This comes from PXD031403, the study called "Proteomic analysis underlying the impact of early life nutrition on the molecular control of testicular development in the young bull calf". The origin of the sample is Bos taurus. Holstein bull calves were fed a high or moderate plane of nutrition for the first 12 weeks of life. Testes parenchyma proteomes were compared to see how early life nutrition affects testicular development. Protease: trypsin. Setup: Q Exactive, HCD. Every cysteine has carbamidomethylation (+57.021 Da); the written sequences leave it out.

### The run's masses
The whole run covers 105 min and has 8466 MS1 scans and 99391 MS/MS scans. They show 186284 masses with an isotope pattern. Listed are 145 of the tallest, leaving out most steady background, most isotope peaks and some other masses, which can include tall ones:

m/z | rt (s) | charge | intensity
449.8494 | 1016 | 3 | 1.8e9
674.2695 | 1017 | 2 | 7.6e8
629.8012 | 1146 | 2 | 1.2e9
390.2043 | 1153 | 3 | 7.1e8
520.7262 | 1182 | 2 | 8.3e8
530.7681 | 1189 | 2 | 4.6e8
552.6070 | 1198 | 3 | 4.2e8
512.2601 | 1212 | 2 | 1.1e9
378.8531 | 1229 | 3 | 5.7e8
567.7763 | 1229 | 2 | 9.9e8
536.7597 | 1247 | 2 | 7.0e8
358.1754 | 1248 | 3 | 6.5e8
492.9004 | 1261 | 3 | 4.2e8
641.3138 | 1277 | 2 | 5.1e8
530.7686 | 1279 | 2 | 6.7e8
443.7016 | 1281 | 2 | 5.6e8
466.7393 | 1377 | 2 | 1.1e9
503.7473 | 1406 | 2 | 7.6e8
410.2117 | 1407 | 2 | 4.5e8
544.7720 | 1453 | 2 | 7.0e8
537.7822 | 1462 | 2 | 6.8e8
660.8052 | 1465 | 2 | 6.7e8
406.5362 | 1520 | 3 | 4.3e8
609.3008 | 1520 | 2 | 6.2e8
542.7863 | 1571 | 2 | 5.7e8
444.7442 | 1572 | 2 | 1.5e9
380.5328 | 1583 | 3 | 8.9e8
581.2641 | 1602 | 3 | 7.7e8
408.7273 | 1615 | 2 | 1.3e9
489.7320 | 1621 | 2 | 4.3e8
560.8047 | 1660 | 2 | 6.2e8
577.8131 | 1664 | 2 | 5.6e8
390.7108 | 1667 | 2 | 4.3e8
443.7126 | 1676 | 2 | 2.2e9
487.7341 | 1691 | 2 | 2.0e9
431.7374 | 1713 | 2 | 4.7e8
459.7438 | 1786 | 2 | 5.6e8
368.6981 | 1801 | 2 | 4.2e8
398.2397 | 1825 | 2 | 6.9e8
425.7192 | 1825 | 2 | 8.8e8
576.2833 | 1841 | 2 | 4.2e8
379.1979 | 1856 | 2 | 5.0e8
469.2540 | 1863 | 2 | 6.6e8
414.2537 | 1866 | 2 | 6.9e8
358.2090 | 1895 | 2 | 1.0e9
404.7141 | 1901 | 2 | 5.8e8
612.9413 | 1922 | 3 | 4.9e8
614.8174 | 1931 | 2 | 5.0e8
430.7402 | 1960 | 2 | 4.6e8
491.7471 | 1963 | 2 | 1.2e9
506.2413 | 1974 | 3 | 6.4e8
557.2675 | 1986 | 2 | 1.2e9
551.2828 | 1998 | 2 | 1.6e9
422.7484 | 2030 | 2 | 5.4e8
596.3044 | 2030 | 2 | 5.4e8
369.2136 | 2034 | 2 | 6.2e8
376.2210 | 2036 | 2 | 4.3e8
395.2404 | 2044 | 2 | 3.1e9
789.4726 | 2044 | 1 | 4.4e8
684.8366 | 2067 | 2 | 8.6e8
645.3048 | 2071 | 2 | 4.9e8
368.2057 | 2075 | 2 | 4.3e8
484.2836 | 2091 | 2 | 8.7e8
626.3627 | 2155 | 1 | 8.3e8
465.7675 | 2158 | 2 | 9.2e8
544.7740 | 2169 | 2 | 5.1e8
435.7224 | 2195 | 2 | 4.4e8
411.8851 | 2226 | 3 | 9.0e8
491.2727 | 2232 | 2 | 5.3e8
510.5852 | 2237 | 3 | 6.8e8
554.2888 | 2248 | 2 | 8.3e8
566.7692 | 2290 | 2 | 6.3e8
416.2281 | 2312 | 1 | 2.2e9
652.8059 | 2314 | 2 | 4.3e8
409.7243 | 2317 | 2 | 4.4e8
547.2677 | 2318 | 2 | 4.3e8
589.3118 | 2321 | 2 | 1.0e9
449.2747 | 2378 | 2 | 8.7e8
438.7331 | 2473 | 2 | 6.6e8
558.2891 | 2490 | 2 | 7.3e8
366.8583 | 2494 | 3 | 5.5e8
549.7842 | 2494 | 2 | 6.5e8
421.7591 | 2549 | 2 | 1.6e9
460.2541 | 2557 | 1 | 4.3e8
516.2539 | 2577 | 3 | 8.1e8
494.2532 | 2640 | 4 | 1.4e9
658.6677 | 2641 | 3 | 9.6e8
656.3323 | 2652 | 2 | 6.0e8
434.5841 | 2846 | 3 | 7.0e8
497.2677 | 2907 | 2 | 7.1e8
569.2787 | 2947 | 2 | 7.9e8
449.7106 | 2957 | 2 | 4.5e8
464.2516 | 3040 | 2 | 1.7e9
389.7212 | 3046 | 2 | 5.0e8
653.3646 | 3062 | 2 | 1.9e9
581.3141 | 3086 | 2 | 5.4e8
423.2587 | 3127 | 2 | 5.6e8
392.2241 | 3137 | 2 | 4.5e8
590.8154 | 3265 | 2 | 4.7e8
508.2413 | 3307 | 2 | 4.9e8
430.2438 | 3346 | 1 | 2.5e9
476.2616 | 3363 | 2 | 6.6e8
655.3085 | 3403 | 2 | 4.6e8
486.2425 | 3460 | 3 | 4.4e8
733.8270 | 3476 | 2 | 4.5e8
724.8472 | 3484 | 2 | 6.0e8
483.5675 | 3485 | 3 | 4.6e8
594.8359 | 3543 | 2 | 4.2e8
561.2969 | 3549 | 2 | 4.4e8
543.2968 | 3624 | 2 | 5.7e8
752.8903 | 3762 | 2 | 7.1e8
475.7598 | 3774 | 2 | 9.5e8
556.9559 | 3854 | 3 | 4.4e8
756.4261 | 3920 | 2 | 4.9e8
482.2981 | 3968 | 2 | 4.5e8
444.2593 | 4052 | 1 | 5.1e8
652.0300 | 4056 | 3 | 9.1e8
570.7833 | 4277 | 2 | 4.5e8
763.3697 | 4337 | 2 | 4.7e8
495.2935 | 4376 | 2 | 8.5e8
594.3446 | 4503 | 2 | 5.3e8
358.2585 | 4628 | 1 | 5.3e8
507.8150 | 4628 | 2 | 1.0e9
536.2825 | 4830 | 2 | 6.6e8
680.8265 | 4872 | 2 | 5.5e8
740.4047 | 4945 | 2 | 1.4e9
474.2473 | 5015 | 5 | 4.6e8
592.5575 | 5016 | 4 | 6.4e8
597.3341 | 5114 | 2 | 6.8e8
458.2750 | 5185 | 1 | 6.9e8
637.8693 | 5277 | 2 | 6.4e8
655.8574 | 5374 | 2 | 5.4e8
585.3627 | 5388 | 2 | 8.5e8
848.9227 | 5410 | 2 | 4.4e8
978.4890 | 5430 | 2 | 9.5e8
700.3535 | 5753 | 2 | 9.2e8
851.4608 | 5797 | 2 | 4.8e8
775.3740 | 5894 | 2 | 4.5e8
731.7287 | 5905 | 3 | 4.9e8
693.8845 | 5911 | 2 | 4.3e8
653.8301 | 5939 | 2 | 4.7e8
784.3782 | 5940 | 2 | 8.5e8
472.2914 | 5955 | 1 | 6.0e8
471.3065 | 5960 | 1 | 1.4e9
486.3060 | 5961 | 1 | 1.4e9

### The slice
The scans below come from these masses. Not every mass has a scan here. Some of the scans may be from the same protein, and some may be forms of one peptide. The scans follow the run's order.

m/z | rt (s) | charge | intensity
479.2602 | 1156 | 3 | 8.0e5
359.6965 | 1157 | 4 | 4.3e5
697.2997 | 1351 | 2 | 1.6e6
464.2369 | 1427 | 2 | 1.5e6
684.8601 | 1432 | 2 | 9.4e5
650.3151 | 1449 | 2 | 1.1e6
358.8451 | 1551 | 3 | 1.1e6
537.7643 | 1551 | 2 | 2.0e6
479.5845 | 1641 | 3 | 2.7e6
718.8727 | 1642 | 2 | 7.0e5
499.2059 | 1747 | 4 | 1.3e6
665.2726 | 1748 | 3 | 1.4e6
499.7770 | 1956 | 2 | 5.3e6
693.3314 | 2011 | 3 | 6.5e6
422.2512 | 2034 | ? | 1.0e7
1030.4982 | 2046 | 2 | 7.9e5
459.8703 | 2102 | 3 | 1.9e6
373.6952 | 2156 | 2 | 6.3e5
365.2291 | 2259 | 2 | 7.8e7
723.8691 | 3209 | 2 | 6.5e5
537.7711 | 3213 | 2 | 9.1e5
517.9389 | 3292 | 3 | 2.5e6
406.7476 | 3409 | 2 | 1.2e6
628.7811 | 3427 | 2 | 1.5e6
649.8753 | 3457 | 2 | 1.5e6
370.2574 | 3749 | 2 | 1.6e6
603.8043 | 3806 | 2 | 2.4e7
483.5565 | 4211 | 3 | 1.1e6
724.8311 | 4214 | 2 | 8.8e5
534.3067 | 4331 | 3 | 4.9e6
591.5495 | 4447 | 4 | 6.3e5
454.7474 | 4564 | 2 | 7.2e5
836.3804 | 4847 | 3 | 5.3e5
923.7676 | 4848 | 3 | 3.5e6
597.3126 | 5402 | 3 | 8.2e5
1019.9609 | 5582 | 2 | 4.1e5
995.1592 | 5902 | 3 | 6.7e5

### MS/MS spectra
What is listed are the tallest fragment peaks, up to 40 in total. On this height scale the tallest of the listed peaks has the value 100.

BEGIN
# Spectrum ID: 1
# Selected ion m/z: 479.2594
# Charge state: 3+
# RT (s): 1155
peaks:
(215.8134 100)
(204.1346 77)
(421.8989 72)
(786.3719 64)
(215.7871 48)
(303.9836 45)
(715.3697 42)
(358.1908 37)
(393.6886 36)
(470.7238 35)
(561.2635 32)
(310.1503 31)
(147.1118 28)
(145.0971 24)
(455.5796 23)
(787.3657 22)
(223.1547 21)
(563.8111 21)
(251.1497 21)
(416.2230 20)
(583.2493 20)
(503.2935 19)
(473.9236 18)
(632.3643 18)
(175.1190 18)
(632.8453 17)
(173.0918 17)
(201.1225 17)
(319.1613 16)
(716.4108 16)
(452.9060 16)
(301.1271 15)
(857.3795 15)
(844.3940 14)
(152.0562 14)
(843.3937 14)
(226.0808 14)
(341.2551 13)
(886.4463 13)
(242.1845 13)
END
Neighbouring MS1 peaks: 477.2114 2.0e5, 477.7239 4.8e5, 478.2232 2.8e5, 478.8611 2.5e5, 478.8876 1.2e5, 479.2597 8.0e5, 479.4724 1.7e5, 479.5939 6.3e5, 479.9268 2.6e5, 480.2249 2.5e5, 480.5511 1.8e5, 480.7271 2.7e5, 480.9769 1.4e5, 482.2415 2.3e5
Suggested sequence: ATHIKVPQNQN[Deamidated]GK
Estimated confidence: 0.98
Alternatives: none close
Labelled peaks: 204.1346 [y2+] | 421.8989 [y11+++] | 786.3719 [y7+] | 393.6886 [y7++] | 561.2635 [y5+] | 310.1503 [b3+] | 147.1118 [y1+] | 145.0971 [a2+] | 455.5796 [y12+++] | 563.8111 [y10++] | 583.2493 [int. PQNQN[Deamidated]] | 173.0918 [b2+] | 319.1613 [y3+] | 341.2551 [int. IKV]

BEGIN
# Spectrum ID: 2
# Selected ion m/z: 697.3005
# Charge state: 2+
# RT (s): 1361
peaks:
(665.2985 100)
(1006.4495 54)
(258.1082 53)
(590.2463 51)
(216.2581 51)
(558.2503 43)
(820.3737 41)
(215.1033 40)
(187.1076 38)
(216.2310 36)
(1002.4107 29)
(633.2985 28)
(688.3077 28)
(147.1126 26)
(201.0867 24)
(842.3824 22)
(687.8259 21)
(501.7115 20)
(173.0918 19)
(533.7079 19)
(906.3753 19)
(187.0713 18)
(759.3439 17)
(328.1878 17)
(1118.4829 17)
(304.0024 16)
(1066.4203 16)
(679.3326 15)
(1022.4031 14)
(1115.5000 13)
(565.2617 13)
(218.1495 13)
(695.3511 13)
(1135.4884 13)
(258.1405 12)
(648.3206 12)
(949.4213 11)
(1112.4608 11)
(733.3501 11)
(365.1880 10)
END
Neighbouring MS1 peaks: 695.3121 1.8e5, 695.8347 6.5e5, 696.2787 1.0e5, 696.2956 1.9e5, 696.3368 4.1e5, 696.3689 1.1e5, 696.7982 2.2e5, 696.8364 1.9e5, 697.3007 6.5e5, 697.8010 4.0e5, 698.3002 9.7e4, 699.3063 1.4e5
Suggested sequence: DVLCM[Oxidation]GHAEM[Oxidation]AK
Estimated confidence: 0.99
Alternatives: none close
Labelled peaks: 665.2985 [precursor-CH4SO++] | 590.2463 [y10++] | 558.2503 [y10-CH4SO++] | 215.1033 [b2+] | 187.1076 [a2+] | 1002.4107 [y9-CH4SO+] | 147.1126 [y1+] | 842.3824 [y8-CH4SO+] | 501.7115 [y9-CH4SO++] | 533.7079 [y9++] | 906.3753 [y8+] | 759.3439 [y7+] | 328.1878 [b3+] | 1066.4203 [y9+] | 1115.5000 [y10-CH4SO+] | 565.2617 [y5+] | 218.1495 [y2+] | 365.1880 [y3+]

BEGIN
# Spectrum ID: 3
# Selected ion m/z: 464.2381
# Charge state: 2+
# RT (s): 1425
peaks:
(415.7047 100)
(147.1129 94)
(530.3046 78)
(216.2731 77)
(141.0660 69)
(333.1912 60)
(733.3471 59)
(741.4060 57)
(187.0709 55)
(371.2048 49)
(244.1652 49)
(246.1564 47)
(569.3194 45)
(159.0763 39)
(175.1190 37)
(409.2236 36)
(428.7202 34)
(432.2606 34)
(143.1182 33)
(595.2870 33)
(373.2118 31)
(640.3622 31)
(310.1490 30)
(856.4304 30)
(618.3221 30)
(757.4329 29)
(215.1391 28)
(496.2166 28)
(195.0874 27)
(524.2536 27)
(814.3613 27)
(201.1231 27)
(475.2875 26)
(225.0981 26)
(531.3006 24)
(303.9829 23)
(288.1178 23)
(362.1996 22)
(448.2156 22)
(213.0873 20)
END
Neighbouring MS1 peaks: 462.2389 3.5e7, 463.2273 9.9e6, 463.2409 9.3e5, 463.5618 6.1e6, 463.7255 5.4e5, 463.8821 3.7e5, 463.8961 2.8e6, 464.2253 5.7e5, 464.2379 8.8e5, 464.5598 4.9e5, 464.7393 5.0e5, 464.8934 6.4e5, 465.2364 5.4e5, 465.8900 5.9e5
Suggested sequence: ADTAHVWK
Estimated confidence: 0.99
Alternatives: none close
Labelled peaks: 147.1129 [y1+] | 333.1912 [y2+] | 741.4060 [y6+] | 187.0709 [b2+] | 371.2048 [y6++] | 569.3194 [y4+] | 159.0763 [a2+] | 428.7202 [y7++] | 432.2606 [y3+] | 595.2870 [b6+] | 640.3622 [y5+] | 310.1490 [int. TAH] | 856.4304 [y7+] | 496.2166 [b5+] | 288.1178 [b3+] | 362.1996 [y6-H2O++]

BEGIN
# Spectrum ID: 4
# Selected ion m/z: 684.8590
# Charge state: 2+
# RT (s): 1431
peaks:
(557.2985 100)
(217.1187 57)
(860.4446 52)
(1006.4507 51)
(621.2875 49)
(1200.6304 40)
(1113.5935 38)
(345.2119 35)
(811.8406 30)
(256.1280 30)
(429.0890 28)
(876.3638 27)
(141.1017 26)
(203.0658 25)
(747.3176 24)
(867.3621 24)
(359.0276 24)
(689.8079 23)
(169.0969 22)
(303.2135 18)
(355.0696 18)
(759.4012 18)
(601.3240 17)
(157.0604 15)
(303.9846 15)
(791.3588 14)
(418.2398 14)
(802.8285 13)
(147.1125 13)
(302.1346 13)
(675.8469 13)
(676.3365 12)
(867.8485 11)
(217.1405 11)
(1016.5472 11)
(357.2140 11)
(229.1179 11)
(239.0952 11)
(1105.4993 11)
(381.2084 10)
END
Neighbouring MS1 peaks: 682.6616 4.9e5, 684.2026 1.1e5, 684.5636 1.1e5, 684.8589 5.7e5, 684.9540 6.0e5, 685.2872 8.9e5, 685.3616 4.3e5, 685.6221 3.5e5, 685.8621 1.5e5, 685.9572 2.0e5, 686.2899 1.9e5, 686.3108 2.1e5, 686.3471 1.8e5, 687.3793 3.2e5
Suggested sequence: APSPGVTSAGAQPTK
Estimated confidence: 0.99
Alternatives: none close
Labelled peaks: 557.2985 [y12++] | 860.4446 [y9+] | 1200.6304 [y13+] | 1113.5935 [y12+] | 345.2119 [y3+] | 256.1280 [b3+] | 141.1017 [a2+] | 169.0969 [b2+] | 759.4012 [y8+] | 601.3240 [y6+] | 147.1125 [y1+] | 675.8469 [precursor-H2O++] | 676.3365 [precursor-NH3++] | 1016.5472 [y11+]

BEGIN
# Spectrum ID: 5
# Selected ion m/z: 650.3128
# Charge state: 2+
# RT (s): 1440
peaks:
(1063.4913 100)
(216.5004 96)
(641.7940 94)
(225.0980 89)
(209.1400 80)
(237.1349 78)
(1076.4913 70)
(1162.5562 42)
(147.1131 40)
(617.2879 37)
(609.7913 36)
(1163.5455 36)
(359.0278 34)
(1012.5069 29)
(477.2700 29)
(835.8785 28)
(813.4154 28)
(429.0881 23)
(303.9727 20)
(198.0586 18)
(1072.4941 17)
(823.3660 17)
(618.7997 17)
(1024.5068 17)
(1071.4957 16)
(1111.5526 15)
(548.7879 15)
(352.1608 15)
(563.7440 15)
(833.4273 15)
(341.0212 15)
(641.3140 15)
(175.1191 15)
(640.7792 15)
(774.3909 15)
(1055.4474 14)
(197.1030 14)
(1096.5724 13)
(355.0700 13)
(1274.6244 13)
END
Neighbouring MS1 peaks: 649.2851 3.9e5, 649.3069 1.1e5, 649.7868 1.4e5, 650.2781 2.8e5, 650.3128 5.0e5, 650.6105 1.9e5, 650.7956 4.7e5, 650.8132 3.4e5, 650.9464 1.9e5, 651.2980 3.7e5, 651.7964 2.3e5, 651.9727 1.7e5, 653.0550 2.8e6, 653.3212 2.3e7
Suggested sequence: HVDDQLDSGSVK
Estimated confidence: 0.99
Alternatives: none close
Labelled peaks: 1063.4913 [y10+] | 641.7940 [precursor-NH3++] | 209.1400 [a2+] | 237.1349 [b2+] | 1162.5562 [y11+] | 147.1131 [y1+] | 477.2700 [y5+] | 823.3660 [b7+] | 352.1608 [b3+] | 833.4273 [y8+] | 641.3140 [precursor-H2O++]

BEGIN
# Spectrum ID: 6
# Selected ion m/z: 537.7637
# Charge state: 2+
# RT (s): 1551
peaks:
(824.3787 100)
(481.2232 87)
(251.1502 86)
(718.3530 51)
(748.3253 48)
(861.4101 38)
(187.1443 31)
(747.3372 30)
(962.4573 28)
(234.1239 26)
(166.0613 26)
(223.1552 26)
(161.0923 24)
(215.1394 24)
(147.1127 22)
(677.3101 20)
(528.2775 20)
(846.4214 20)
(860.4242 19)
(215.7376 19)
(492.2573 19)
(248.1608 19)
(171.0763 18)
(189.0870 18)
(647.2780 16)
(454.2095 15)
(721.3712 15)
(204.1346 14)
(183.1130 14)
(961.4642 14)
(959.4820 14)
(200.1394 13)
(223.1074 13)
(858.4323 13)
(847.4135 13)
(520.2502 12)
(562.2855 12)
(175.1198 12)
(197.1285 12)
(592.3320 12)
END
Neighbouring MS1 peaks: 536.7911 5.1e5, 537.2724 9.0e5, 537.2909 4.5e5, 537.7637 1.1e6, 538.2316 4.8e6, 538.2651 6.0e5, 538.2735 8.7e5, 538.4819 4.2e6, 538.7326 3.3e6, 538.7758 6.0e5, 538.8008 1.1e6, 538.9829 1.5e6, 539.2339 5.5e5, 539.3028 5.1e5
Suggested sequence: LHFDETQGK
Estimated confidence: 0.99
Alternatives: none close
Labelled peaks: 824.3787 [y7+] | 481.2232 [y8++] | 251.1502 [b2+] | 223.1552 [a2+] | 147.1127 [y1+] | 677.3101 [y6+] | 204.1346 [y2+] | 562.2855 [y5+]

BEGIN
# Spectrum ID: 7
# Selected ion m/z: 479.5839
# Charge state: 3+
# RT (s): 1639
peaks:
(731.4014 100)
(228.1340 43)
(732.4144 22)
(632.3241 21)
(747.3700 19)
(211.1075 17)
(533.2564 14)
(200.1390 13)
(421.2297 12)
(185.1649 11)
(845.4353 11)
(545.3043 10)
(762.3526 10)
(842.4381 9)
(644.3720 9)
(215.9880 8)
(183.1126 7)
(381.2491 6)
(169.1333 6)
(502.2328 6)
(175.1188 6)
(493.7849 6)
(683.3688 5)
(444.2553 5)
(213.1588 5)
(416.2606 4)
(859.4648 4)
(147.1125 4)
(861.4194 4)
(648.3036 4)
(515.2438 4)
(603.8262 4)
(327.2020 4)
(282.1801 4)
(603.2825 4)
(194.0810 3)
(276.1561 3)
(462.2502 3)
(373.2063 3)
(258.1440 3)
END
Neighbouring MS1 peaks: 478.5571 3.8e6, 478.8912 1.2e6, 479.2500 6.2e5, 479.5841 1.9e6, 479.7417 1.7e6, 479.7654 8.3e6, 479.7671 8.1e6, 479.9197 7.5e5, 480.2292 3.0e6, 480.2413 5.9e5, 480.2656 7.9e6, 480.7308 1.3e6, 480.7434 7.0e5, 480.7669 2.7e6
Suggested sequence: ETGYVVERPSTAK
Estimated confidence: 0.90
Alternatives: none close
Labelled peaks: 200.1390 [y2-H2O+] | 493.7849 [y9++] | 444.2553 [y8++] | 147.1125 [y1+] | 603.8262 [y11++]
Probably mixed in: LNVVEQEK/2 at m/z 479.76, with 228.1340 [b2+] | 276.1561 [y2+] | 327.2020 [b3+] | 533.2564 [y4+] | 632.3241 [y5+] | 683.3688 [b6+] | 845.4353 [y7+]

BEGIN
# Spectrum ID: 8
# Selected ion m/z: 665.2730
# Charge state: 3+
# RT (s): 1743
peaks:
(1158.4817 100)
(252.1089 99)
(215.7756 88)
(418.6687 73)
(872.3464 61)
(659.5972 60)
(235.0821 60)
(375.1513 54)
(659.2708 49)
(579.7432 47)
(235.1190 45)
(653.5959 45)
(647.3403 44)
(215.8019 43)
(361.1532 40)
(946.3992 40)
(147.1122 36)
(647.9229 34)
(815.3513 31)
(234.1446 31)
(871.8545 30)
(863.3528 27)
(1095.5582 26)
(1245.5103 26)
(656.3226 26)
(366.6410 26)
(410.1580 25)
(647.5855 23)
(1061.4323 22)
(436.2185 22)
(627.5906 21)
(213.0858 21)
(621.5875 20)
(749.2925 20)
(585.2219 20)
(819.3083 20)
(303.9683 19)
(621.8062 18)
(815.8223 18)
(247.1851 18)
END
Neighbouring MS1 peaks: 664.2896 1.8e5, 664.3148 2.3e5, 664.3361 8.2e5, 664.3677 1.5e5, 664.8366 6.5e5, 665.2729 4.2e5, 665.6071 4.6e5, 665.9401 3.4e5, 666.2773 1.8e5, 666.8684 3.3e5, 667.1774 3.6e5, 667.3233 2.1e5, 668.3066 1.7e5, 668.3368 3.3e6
Suggested sequence: NHGESSHSPDMSYEAMSK
Estimated confidence: 0.99
Alternatives: none close
Labelled peaks: 1158.4817 [y10+] | 252.1089 [b2+] | 418.6687 [b8++] | 659.5972 [precursor-NH3+++] | 235.0821 [b2-NH3+] | 375.1513 [b7++] | 659.2708 [precursor-H2O+++] | 579.7432 [y10++] | 946.3992 [y8+] | 147.1122 [y1+] | 815.3513 [y7+] | 234.1446 [y2+] | 871.8545 [y16++] | 1245.5103 [y11+] | 366.6410 [b7-NH3++] | 410.1580 [b8-NH3++] | 1061.4323 [y9+] | 436.2185 [y4+] | 213.0858 [int. PD] | 749.2925 [b7+] | 819.3083 [b8-NH3+]

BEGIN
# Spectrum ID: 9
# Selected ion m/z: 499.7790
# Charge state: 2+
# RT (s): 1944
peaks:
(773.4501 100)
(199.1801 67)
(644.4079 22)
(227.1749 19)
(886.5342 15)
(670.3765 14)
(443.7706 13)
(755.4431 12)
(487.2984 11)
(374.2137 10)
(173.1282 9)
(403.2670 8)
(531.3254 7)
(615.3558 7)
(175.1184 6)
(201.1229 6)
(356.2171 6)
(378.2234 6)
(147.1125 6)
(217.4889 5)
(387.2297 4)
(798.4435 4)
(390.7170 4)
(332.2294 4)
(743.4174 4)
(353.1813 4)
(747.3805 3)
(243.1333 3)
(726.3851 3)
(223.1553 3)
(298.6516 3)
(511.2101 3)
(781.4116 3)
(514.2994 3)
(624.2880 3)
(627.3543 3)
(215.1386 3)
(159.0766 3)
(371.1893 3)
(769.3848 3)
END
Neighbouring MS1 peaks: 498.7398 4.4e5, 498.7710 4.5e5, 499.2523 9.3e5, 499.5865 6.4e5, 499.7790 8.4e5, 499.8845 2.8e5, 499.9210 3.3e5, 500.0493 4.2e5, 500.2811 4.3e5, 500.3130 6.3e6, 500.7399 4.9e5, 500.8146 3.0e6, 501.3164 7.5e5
Suggested sequence: SLQPPVTEK
Estimated confidence: 0.90
Alternatives: none close
Labelled peaks: 670.3765 [y6+] | 173.1282 [a2+] | 201.1229 [b2+] | 147.1125 [y1+] | 798.4435 [y7+] | 390.7170 [y7-H2O++] | 781.4116 [y7-NH3+]
Probably mixed in: LIELQAGKK/2 at m/z 500.31, with 227.1749 [b2+] | 332.2294 [y3+] | 356.2171 [b3+] | 403.2670 [y4+] | 531.3254 [y5+] | 644.4079 [y6+] | 773.4501 [y7+] | 886.5342 [y8+]

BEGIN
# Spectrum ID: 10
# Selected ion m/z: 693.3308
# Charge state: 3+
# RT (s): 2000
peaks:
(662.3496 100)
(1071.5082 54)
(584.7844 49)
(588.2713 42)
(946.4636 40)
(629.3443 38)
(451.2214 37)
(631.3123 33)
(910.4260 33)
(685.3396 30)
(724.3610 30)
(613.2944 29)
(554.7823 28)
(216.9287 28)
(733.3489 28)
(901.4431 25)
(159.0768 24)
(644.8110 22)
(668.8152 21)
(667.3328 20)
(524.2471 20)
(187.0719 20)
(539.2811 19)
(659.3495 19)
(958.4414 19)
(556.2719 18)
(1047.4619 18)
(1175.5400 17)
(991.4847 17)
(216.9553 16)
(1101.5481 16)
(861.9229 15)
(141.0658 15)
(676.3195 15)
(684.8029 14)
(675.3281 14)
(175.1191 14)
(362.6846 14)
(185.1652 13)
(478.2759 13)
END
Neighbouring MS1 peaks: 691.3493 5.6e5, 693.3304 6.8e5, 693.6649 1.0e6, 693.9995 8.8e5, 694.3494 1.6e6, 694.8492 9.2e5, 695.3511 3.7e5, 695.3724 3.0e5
Suggested sequence: not identified

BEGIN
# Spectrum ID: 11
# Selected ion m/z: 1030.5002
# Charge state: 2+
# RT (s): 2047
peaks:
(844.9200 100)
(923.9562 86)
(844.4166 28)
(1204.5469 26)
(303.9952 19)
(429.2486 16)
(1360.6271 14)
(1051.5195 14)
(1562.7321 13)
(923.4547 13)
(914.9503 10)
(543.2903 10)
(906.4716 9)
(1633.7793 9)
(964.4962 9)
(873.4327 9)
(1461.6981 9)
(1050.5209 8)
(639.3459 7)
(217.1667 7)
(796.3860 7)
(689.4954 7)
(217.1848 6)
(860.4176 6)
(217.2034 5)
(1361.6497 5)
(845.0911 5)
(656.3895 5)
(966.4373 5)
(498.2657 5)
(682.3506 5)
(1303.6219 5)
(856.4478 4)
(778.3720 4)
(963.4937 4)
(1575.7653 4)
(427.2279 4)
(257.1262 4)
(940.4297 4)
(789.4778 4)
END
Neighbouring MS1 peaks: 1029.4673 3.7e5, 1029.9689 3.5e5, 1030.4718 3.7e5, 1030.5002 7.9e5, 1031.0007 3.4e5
Suggested sequence: GIQQATTGVSQETSENPANK
Estimated confidence: 0.90
Alternatives: none close
Labelled peaks: 1204.5469 [y11+] | 429.2486 [y4+] | 1360.6271 [y13+] | 1562.7321 [y15+] | 543.2903 [y5+] | 1633.7793 [y16+] | 1461.6981 [y14+] | 860.4176 [y8+] | 498.2657 [b5+] | 682.3506 [b7-H2O+] | 1303.6219 [y12+] | 856.4478 [b9+] | 427.2279 [b4+]

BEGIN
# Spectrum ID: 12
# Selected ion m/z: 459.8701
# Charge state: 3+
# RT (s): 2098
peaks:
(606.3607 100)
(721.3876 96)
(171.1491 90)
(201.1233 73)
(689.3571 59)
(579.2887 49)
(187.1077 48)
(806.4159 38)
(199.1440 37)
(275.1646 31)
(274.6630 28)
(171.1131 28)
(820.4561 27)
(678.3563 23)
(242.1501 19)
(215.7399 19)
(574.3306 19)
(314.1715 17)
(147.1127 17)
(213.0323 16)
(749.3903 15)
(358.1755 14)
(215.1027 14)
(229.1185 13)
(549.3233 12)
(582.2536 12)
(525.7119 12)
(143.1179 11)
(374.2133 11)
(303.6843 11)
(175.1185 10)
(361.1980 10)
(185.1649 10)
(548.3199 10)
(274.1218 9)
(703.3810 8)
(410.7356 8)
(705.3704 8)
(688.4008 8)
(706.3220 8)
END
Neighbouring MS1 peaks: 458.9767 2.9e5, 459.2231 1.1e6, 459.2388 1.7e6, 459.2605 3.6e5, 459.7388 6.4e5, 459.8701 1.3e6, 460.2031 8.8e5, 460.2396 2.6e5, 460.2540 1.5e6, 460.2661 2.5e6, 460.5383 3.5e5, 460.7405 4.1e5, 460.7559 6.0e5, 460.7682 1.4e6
Compared with scan 2, the neutral mass is about 16.00 Da lighter. Recurring here: that scan's b2+ and y1+. Moved by the same mass, divided by the ion's charge: that scan's y9++ to 525.7119, y10++ to 582.2536.
Suggested sequence: DVLCM[Oxidation]GHAEMAK
Estimated confidence: 0.60
Alternatives: DVLCMGHAEM[Oxidation]AK (0.30)
Labelled peaks, taking the likeliest candidate: 201.1233 [y2-NH3+] | 187.1077 [a2+] | 147.1127 [y1+] | 215.1027 [b2+] | 582.2536 [y10++] | 525.7119 [y9++]
Probably mixed in: LGAVGGNGFK/2 at m/z 460.25, with 171.1131 [b2+] | 242.1501 [b3+] | 579.2887 [y6+] | 678.3563 [y7+] | 749.3903 [y8+] | 806.4159 [y9+]

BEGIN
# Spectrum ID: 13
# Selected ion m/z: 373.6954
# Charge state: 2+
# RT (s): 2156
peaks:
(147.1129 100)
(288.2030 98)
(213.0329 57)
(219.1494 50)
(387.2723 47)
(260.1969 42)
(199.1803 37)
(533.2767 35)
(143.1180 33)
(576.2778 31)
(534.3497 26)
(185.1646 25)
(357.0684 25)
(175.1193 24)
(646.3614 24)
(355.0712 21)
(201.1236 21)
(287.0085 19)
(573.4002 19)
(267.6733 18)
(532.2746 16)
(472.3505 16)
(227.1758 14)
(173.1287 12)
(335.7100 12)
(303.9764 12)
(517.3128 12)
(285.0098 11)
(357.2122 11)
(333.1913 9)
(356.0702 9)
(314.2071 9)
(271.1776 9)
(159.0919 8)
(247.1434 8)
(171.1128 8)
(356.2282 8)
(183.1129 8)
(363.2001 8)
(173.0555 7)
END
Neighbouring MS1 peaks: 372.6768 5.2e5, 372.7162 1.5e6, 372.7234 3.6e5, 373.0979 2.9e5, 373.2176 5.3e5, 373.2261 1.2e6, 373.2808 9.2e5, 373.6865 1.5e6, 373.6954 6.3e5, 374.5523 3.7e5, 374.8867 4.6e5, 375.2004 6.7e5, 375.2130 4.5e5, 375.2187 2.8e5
Suggested sequence: GIAGDWK
Estimated confidence: 0.75
Alternatives: none close
Labelled peaks: 147.1129 [y1+] | 143.1180 [a2+] | 576.2778 [y5+] | 333.1913 [y2+] | 159.0919 [W immonium] | 171.1128 [b2+]

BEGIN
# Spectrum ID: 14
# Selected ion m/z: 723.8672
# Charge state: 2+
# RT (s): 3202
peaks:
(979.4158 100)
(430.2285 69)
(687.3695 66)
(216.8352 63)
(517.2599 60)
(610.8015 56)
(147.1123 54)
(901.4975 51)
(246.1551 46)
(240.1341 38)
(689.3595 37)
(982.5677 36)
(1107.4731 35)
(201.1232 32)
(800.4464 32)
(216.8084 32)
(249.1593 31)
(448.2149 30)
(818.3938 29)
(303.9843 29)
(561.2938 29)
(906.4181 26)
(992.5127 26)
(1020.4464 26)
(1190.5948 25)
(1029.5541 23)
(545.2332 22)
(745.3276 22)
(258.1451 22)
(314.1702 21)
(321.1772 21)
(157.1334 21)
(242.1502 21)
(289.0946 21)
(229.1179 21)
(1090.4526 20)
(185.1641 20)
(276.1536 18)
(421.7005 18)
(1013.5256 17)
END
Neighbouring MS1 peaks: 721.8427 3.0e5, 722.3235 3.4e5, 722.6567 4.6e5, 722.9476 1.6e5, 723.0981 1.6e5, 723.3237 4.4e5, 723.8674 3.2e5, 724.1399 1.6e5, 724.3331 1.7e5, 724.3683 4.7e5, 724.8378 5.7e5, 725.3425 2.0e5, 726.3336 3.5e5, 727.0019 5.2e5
Suggested sequence: ASVCQTLGISPGEK
Estimated confidence: 0.99
Alternatives: none close
Labelled peaks: 430.2285 [y4+] | 687.3695 [y7+] | 517.2599 [y5+] | 147.1123 [y1+] | 901.4975 [y9+] | 240.1341 [b3-H2O+] | 800.4464 [y8+] | 1029.5541 [y10+] | 258.1451 [b3+] | 276.1536 [y2+]

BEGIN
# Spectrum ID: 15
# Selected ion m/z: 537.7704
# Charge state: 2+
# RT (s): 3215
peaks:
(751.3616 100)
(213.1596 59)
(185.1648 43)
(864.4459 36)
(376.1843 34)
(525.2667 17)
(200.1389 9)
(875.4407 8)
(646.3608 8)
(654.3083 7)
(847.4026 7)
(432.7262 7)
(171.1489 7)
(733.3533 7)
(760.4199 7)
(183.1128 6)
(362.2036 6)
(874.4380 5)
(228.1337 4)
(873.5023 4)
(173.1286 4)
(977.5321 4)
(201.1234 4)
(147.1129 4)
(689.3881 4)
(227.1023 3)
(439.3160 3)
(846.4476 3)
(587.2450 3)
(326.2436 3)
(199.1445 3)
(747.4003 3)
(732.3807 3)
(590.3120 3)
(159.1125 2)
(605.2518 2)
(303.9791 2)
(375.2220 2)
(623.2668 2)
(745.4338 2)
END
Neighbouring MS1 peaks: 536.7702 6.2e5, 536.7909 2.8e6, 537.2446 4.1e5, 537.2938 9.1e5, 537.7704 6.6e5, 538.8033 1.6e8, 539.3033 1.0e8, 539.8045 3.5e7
Suggested sequence: NLDDEILDK
Estimated confidence: 0.90
Alternatives: none close
Labelled peaks: 200.1389 [a2+] | 847.4026 [y7+] | 228.1337 [b2+] | 147.1129 [y1+] | 732.3807 [y6+] | 375.2220 [y3+]

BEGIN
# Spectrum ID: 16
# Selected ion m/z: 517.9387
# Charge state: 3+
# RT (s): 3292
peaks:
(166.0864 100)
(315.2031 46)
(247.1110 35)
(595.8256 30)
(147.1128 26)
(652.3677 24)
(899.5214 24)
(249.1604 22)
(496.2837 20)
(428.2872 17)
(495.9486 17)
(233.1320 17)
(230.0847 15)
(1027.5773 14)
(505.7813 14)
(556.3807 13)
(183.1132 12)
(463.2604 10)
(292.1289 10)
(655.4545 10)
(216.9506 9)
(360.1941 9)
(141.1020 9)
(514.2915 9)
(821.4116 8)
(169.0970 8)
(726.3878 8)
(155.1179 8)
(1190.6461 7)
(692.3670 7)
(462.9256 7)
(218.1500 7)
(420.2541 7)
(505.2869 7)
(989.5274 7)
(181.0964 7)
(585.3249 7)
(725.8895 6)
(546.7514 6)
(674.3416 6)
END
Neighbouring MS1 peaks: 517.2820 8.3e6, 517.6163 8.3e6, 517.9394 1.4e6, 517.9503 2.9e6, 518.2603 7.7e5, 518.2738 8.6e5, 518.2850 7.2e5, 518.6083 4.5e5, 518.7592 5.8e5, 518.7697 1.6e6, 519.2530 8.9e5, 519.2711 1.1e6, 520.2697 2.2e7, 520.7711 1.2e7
Suggested sequence: PADSQDVHELLLSK
Estimated confidence: 0.65
Alternatives: none close
Labelled peaks: 147.1128 [y1+] | 141.1020 [a2+] | 169.0970 [b2+] | 420.2541 [y7++] | 546.7514 [b10++]

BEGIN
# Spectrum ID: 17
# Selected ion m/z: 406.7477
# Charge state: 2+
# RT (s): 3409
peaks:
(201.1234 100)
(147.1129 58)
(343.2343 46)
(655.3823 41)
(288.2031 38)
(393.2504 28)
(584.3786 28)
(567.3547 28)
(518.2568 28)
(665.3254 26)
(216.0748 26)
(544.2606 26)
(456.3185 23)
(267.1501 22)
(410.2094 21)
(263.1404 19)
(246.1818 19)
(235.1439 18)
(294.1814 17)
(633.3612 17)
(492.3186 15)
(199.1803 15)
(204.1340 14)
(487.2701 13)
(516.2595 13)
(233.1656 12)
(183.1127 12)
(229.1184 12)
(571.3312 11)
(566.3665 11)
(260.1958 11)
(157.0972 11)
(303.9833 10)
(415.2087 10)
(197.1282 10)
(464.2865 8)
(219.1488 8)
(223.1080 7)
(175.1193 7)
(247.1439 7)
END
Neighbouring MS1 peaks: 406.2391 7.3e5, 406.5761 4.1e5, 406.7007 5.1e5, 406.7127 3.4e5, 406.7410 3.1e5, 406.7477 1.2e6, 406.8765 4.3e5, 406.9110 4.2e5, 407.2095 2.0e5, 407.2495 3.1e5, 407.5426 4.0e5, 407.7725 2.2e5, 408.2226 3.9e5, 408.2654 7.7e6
Suggested sequence: DLQLPVK
Estimated confidence: 0.99
Alternatives: none close
Labelled peaks: 201.1234 [a2+] | 147.1129 [y1+] | 343.2343 [y3+] | 584.3786 [y5+] | 567.3547 [y5-NH3+] | 456.3185 [y4+] | 246.1818 [y2+] | 229.1184 [b2+]

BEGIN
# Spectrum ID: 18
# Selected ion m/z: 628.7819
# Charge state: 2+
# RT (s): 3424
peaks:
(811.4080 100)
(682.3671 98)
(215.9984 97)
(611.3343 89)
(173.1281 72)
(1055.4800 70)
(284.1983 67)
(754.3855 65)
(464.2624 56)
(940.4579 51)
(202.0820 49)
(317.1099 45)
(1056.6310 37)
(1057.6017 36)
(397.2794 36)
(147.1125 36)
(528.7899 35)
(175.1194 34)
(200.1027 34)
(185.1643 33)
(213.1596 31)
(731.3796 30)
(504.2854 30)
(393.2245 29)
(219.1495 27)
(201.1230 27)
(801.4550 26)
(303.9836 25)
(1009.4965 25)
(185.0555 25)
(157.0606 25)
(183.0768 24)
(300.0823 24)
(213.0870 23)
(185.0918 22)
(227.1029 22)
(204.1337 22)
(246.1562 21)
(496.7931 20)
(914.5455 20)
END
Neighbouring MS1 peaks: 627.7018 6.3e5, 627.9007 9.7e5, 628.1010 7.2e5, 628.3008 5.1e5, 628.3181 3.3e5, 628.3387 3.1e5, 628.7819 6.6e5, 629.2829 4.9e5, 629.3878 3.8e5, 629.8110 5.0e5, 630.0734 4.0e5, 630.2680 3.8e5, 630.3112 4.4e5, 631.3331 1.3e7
Suggested sequence: SNDEEAFAFAR
Estimated confidence: 0.99
Alternatives: none close
Labelled peaks: 811.4080 [y7+] | 682.3671 [y6+] | 611.3343 [y5+] | 1055.4800 [y9+] | 464.2624 [y4+] | 940.4579 [y8+] | 202.0820 [b2+] | 317.1099 [b3+] | 175.1194 [y1+] | 393.2245 [y3+] | 185.0555 [b2-NH3+] | 300.0823 [b3-NH3+] | 246.1562 [y2+]

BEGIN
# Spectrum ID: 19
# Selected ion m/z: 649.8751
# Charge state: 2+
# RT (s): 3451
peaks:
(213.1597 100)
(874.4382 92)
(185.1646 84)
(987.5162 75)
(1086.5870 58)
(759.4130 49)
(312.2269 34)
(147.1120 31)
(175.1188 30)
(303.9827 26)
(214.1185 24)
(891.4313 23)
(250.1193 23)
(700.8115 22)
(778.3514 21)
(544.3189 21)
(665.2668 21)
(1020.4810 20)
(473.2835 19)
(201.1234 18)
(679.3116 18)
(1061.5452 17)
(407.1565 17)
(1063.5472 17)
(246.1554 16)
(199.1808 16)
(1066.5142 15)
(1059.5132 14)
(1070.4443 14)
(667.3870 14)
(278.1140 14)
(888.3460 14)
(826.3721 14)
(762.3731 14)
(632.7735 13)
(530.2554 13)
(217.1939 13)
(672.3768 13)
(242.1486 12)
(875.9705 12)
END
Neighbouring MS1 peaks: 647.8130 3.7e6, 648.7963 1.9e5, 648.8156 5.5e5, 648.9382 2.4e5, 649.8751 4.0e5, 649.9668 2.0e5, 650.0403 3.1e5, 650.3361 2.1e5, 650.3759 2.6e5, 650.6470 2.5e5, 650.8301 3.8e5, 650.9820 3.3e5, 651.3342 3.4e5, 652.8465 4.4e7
Suggested sequence: LVVLDSQAGQIR
Estimated confidence: 0.99
Alternatives: none close
Labelled peaks: 213.1597 [b2+] | 874.4382 [y8+] | 185.1646 [a2+] | 987.5162 [y9+] | 1086.5870 [y10+] | 759.4130 [y7+] | 312.2269 [b3+] | 175.1188 [y1+] | 544.3189 [y5+] | 473.2835 [y4+] | 672.3768 [y6+] | 242.1486 [int. QI]

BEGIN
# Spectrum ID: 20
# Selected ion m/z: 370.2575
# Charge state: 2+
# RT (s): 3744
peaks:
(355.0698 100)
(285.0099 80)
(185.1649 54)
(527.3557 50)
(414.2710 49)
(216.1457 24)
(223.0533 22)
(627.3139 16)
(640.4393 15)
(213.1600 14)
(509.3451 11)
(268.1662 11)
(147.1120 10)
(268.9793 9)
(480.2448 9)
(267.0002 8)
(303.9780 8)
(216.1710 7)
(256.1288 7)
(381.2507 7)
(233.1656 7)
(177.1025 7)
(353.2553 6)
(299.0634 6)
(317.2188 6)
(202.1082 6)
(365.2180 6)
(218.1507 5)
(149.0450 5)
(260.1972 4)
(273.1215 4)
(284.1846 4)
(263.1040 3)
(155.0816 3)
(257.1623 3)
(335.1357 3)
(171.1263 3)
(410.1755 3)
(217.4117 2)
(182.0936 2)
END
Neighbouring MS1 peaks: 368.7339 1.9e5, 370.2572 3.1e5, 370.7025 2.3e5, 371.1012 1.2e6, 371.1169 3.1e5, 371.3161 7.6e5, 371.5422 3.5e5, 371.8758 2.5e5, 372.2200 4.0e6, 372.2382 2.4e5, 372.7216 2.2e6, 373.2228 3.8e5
Suggested sequence: VILPGLK
Estimated confidence: 0.99
Alternatives: none close
Labelled peaks: 185.1649 [a2+] | 527.3557 [y5+] | 414.2710 [y4+] | 640.4393 [y6+] | 213.1600 [b2+] | 268.1662 [int. LPG] | 147.1120 [y1+] | 381.2507 [int. ILPG] | 317.2188 [y3+] | 260.1972 [y2+]

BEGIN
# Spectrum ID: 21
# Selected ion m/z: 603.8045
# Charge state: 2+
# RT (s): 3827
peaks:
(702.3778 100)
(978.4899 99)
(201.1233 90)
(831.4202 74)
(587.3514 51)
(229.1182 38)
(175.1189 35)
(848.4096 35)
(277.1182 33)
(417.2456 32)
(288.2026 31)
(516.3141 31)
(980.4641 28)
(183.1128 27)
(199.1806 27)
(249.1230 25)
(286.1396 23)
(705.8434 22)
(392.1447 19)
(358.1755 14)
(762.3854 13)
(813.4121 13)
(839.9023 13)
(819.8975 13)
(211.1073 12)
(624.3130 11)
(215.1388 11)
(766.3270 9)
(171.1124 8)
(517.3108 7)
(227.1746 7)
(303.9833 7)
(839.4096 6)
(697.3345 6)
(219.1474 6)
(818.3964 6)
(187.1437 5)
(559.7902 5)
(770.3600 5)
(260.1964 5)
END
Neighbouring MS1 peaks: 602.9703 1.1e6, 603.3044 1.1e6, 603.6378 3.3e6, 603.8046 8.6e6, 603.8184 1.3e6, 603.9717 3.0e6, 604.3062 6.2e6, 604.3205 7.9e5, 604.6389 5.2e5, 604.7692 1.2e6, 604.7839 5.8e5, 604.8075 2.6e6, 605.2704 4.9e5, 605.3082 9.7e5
Suggested sequence: EVFEDAVEIR
Estimated confidence: 0.99
Alternatives: none close
Labelled peaks: 702.3778 [y6+] | 978.4899 [y8+] | 201.1233 [a2+] | 831.4202 [y7+] | 587.3514 [y5+] | 229.1182 [b2+] | 175.1189 [y1+] | 277.1182 [int. FE] | 417.2456 [y3+] | 288.2026 [y2+] | 516.3141 [y4+] | 249.1230 [int. FE-CO] | 286.1396 [int. DAV] | 392.1447 [int. FED] | 358.1755 [b3-H2O+] | 813.4121 [y7-H2O+] | 211.1073 [b2-H2O+] | 171.1124 [int. AV]

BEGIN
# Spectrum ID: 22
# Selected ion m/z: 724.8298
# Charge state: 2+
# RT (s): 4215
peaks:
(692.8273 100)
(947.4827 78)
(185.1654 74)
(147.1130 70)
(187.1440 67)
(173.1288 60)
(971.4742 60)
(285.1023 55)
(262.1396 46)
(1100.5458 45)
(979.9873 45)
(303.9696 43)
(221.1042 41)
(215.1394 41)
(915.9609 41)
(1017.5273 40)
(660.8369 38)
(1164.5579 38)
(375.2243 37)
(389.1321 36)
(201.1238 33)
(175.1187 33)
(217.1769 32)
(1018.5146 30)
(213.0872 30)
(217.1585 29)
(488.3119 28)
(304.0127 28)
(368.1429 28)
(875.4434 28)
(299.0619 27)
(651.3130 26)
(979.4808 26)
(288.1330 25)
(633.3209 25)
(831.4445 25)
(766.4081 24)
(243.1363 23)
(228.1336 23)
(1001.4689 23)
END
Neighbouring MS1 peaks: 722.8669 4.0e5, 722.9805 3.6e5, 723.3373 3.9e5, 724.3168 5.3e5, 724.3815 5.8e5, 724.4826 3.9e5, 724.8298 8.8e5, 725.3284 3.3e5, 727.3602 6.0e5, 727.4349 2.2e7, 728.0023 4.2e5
Suggested sequence: M[Oxidation]HM[Oxidation]WVEDILDK
Estimated confidence: 0.99
Alternatives: none close
Labelled peaks: 147.1130 [y1+] | 285.1023 [b2+] | 262.1396 [y2+] | 221.1042 [b2-CH4SO+] | 1017.5273 [y8+] | 1164.5579 [y9+] | 375.2243 [y3+] | 488.3119 [y4+] | 651.3130 [y10++] | 831.4445 [y7+]

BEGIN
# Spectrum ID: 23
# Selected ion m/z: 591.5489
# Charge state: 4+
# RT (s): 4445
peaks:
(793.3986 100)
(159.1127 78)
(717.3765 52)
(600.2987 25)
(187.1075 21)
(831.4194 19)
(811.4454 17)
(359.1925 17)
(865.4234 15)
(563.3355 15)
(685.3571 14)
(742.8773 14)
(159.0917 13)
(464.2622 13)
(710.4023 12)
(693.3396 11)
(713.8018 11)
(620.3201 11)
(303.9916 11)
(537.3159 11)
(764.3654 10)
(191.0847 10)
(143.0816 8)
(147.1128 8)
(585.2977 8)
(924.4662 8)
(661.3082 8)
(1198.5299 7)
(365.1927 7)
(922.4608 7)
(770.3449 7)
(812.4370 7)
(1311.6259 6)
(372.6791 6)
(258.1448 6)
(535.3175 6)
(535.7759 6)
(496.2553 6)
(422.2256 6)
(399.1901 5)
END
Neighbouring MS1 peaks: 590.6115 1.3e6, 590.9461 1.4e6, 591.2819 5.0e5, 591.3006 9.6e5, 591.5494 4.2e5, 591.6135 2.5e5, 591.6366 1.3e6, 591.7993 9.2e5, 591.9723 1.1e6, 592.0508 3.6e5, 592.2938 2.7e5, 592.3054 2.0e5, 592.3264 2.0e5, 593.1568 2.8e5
Suggested sequence: HQNNIHLVNEWITNDISSTK
Estimated confidence: 0.90
Alternatives: none close
Labelled peaks: 600.2987 [b10++] | 865.4234 [y8+] | 159.0917 [y3-H2O++] | 693.3396 [b11++] | 764.3654 [y7+] | 147.1128 [y1+] | 372.6791 [b6++] | 535.7759 [b9++] | 422.2256 [y4+]

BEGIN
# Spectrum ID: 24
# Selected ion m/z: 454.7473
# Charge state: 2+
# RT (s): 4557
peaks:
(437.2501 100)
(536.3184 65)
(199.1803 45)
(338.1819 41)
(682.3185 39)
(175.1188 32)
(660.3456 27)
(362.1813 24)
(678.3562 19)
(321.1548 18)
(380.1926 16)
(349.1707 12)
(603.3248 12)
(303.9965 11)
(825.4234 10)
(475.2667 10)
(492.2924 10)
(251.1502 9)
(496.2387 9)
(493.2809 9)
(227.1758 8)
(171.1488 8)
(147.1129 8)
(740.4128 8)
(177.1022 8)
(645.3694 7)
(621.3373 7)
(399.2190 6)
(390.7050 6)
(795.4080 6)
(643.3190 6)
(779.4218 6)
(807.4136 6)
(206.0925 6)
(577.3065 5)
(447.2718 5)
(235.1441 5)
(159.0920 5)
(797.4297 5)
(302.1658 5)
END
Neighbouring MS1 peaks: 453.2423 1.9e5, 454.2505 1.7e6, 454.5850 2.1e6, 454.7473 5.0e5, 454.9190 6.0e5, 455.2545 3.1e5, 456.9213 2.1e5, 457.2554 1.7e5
Suggested sequence: LIWFSDK
Estimated confidence: 0.99
Alternatives: none close
Labelled peaks: 199.1803 [a2+] | 682.3185 [y5+] | 349.1707 [y3+] | 496.2387 [y4+] | 227.1758 [b2+] | 147.1129 [y1+] | 795.4080 [y6+] | 159.0920 [W immonium]
Probably mixed in: ELHLQGFVVYR/3 at m/z 454.25, with 175.1188 [y1+] | 338.1819 [y2+] | 380.1926 [b3+] | 437.2501 [y3+] | 536.3184 [y4+] | 621.3373 [b5+] | 678.3562 [b6+] | 740.4128 [y6+] | 825.4234 [b7+]

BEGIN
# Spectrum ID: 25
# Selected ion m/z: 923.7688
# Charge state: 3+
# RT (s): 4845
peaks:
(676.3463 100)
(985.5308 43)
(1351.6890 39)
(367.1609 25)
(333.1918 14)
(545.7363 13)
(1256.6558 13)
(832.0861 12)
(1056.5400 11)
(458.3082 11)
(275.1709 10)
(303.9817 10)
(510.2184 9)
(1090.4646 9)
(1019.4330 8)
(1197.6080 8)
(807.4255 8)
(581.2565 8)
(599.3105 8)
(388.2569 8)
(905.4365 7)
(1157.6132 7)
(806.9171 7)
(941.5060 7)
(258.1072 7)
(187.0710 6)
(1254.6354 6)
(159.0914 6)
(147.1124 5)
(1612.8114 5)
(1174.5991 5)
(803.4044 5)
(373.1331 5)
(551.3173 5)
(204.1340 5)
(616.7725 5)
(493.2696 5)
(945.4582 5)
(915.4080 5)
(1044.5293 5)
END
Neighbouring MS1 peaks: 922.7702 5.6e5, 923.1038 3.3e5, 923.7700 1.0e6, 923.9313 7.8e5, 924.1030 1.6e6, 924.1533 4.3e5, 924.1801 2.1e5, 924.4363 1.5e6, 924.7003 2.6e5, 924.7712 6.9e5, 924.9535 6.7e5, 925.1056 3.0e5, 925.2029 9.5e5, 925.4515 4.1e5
Suggested sequence: FVDEQEEAAAAAGEPGPDPSEVDGLLR
Estimated confidence: 0.90
Alternatives: none close
Labelled peaks: 676.3463 [y13++] | 985.5308 [y9+] | 1351.6890 [y13+] | 367.1609 [int. PGPD] | 458.3082 [y4+] | 1090.4646 [b10+] | 1019.4330 [b9+] | 1197.6080 [y11+] | 599.3105 [y11++] | 1254.6354 [y12+] | 493.2696 [y9++]
Probably mixed in: GEADAM[Oxidation]SLDGGYLYIAGK/2 at m/z 923.93, with 147.1124 [y1+] | 187.0710 [b2+] | 204.1340 [y2+] | 258.1072 [b3+] | 275.1709 [y3+] | 373.1331 [b4+] | 388.2569 [y4+] | 551.3173 [y5+] | 941.5060 [y9+] | 1056.5400 [y10+] | 1256.6558 [y12+]

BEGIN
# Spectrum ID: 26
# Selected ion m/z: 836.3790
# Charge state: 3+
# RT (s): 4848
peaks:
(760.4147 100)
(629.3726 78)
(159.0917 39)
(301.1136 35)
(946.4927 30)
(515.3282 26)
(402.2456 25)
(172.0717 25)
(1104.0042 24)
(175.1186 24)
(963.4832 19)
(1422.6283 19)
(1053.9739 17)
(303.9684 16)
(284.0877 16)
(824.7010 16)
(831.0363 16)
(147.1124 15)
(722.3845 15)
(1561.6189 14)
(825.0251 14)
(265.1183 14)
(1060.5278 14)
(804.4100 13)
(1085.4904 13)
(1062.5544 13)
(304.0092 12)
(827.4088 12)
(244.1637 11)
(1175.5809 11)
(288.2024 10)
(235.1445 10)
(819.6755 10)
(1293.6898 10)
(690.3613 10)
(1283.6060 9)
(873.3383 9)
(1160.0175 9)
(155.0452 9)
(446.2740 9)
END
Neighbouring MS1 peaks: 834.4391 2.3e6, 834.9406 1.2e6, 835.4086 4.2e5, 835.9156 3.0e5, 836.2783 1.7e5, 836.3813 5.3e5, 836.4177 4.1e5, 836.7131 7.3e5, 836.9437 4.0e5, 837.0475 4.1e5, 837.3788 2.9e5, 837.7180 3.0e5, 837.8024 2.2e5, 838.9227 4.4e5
Suggested sequence: NGETYNGHLVSCDNWMNINLR
Estimated confidence: 0.99
Alternatives: none close
Labelled peaks: 760.4147 [y6+] | 629.3726 [y5+] | 159.0917 [W immonium] | 301.1136 [b3+] | 946.4927 [y7+] | 515.3282 [y4+] | 402.2456 [y3+] | 172.0717 [b2+] | 1104.0042 [y18++] | 175.1186 [y1+] | 1422.6283 [y11+] | 284.0877 [b3-NH3+] | 1561.6189 [b14+] | 265.1183 [int. TY] | 1060.5278 [y8+] | 1085.4904 [b10+] | 288.2024 [y2+] | 873.3383 [b8+] | 1160.0175 [y19-NH3++] | 155.0452 [b2-NH3+]

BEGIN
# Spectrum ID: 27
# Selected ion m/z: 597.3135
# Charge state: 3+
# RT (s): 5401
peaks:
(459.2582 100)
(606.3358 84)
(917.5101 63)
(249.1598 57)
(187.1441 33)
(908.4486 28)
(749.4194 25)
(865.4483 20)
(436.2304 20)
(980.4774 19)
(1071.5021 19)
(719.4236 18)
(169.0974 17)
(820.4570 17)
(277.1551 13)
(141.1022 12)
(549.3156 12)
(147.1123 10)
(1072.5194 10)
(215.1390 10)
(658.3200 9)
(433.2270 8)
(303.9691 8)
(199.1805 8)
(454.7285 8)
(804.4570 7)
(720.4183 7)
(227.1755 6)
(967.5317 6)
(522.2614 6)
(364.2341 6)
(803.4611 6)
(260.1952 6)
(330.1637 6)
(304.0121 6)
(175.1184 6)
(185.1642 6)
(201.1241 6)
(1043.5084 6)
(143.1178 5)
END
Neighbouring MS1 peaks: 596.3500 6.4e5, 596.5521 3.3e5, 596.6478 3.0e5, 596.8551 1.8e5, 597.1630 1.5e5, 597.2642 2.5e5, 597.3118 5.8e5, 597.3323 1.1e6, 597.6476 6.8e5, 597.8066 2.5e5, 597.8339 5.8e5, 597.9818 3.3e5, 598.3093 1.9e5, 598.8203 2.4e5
Suggested sequence: LLHSLGGDDYLGLFNR
Estimated confidence: 0.99
Alternatives: none close
Labelled peaks: 606.3358 [y5+] | 908.4486 [b9+] | 865.4483 [y7-NH3+] | 436.2304 [y3+] | 980.4774 [y8-NH3+] | 1071.5021 [b10+] | 719.4236 [y6+] | 549.3156 [y4+] | 433.2270 [y7-NH3++] | 199.1805 [a2+] | 454.7285 [b9++] | 227.1755 [b2+] | 364.2341 [b3+] | 175.1184 [y1+]

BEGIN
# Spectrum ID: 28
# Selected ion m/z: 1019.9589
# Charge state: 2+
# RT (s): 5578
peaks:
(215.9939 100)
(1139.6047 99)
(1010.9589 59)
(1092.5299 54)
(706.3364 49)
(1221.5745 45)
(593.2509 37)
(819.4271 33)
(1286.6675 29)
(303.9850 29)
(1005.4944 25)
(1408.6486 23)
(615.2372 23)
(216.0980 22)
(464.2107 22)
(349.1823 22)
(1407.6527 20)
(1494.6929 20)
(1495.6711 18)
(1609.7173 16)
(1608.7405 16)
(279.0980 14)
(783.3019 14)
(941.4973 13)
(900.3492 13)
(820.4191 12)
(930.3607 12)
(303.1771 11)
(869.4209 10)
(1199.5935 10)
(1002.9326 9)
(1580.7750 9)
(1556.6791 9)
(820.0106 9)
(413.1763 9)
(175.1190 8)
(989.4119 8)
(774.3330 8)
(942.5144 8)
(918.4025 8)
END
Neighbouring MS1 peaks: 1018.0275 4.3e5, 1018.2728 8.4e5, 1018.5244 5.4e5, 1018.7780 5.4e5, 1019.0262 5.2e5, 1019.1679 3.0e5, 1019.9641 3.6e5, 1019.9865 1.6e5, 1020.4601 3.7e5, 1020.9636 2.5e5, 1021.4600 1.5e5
Suggested sequence: QSSQNSWESWLLEDSSR
Estimated confidence: 0.99
Alternatives: none close
Labelled peaks: 1010.9589 [precursor-H2O++] | 1092.5299 [y9+] | 706.3364 [y6+] | 1221.5745 [y10+] | 593.2509 [y5+] | 819.4271 [y7+] | 1005.4944 [y8+] | 1408.6486 [y11+ isotope] | 615.2372 [b6-NH3+] | 216.0980 [b2+] | 464.2107 [y4+] | 349.1823 [y3+] | 1407.6527 [y11+] | 1494.6929 [y12+] | 1608.7405 [y13+] | 930.3607 [b8-NH3+] | 413.1763 [b4-H2O+] | 175.1190 [y1+]

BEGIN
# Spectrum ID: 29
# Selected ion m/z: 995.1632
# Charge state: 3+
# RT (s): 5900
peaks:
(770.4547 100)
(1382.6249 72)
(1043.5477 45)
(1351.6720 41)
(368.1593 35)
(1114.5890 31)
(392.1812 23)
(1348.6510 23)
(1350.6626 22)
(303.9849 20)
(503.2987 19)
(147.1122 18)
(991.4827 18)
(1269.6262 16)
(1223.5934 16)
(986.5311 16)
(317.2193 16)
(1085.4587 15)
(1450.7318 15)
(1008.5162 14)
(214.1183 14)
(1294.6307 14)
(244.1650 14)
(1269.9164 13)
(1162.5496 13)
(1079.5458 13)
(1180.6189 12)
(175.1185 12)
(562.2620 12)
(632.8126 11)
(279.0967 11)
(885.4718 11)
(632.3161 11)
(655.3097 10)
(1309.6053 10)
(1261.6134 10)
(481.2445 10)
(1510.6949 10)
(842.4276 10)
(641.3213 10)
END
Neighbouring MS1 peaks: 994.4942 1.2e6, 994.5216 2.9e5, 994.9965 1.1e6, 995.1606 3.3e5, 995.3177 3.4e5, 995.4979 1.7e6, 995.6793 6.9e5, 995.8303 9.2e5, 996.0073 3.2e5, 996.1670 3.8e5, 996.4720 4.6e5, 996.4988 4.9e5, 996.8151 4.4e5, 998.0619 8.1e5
Suggested sequence: VNYGQTTNINGFVGAVSM[Oxidation]AGTDPGLWAVK
Estimated confidence: 0.99
Alternatives: none close
Labelled peaks: 770.4547 [y7+] | 1043.5477 [y10+] | 1114.5890 [y11+] | 1348.6510 [y13+] | 503.2987 [y4+] | 147.1122 [y1+] | 991.4827 [b9+] | 986.5311 [y9+] | 317.2193 [y3+] | 214.1183 [b2+] | 1162.5496 [b11+] | 562.2620 [b5+] | 885.4718 [y8+] | 1309.6053 [b12+] | 1261.6134 [y12+]
Probably mixed in: GYFIQPTVFSDVTDDMR/2 at m/z 995.97, with 175.1185 [y1+] | 368.1593 [b3+] | 481.2445 [b4+] | 1085.4587 [y9+] | 1382.6249 [y12+]

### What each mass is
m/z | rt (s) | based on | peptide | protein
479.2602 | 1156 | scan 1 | ATHIKVPQNQN[Deamidated]GK | NCL
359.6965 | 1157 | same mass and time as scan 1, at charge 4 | ATHIKVPQNQN[Deamidated]GK | NCL
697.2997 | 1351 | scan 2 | DVLCM[Oxidation]GHAEM[Oxidation]AK | PGD
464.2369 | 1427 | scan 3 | ADTAHVWK | PCYOX1
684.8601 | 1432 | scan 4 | APSPGVTSAGAQPTK | NUP214
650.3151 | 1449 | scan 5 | HVDDQLDSGSVK | TRAPPC10
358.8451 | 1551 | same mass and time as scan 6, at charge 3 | LHFDETQGK | SMCHD1
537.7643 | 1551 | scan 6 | LHFDETQGK | SMCHD1
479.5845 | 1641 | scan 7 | ETGYVVERPSTAK | BCLAF1
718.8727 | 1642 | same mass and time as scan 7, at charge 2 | ETGYVVERPSTAK | BCLAF1
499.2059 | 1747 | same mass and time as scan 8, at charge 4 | NHGESSHSPDMSYEAMSK | ABHD11
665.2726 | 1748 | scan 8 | NHGESSHSPDMSYEAMSK | ABHD11
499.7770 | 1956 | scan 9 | SLQPPVTEK | NUP214
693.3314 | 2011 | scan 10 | no label | -
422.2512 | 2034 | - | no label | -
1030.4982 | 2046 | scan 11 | GIQQATTGVSQETSENPANK | NR3C1
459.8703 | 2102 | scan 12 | DVLCM[Oxidation]GHAEMAK (site uncertain) | PGD
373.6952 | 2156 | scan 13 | GIAGDWK (uncertain) | SULT1B1, if the peptide is right
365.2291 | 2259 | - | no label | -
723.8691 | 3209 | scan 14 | ASVCQTLGISPGEK | SMCHD1
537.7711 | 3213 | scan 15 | NLDDEILDK | SULT1B1
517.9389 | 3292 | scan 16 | PADSQDVHELLLSK (uncertain) | SMCHD1, if the peptide is right
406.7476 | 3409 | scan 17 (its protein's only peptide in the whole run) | DLQLPVK | MTARC1 (rests on one peptide)
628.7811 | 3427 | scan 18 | SNDEEAFAFAR | CBS
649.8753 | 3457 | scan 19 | LVVLDSQAGQIR | PHLDB1
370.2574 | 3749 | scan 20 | VILPGLK | SMCHD1
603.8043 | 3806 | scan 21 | EVFEDAVEIR | NCL
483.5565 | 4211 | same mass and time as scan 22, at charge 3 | M[Oxidation]HM[Oxidation]WVEDILDK | PCYOX1
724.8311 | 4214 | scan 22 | M[Oxidation]HM[Oxidation]WVEDILDK | PCYOX1
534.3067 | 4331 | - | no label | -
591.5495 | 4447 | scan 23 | HQNNIHLVNEWITNDISSTK | NMNAT1
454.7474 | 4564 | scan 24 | LIWFSDK | HERC4
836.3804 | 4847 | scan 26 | NGETYNGHLVSCDNWMNINLR | LSM4
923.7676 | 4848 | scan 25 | FVDEQEEAAAAAGEPGPDPSEVDGLLR | ARPC5L
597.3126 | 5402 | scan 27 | LLHSLGGDDYLGLFNR | PCYOX1
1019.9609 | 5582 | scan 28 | QSSQNSWESWLLEDSSR | NUP214
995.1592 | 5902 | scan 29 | VNYGQTTNINGFVGAVSM[Oxidation]AGTDPGLWAVK | PCYOX1

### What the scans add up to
- Scans 1 and 21: 2 peptides of Nucleolin (NCL, E1B8K6). These scans cover residues 421-430 and 519-531 of its 710 residues.
- Scans 3, 22, 27 and 29: 4 peptides of Prenylcysteine oxidase 1 (PCYOX1, F1N2K1). These scans cover residues 155-165, 185-200, 226-254 and 402-409 of its 508 residues.
- Scans 4, 9 and 28: 3 peptides of Nuclear pore complex protein Nup214 (NUP214, F1MH31). These scans cover residues 384-400, 729-737 and 1403-1417 of its 2141 residues.
- Scans 6, 14 and 20: 3 peptides of Structural maintenance of chromosomes flexible hinge domain-containing protein 1 (SMCHD1, A0AAA9RTW0). These scans cover residues 55-68, 166-174 and 903-909 of its 2007 residues. Scan 16 may belong here too.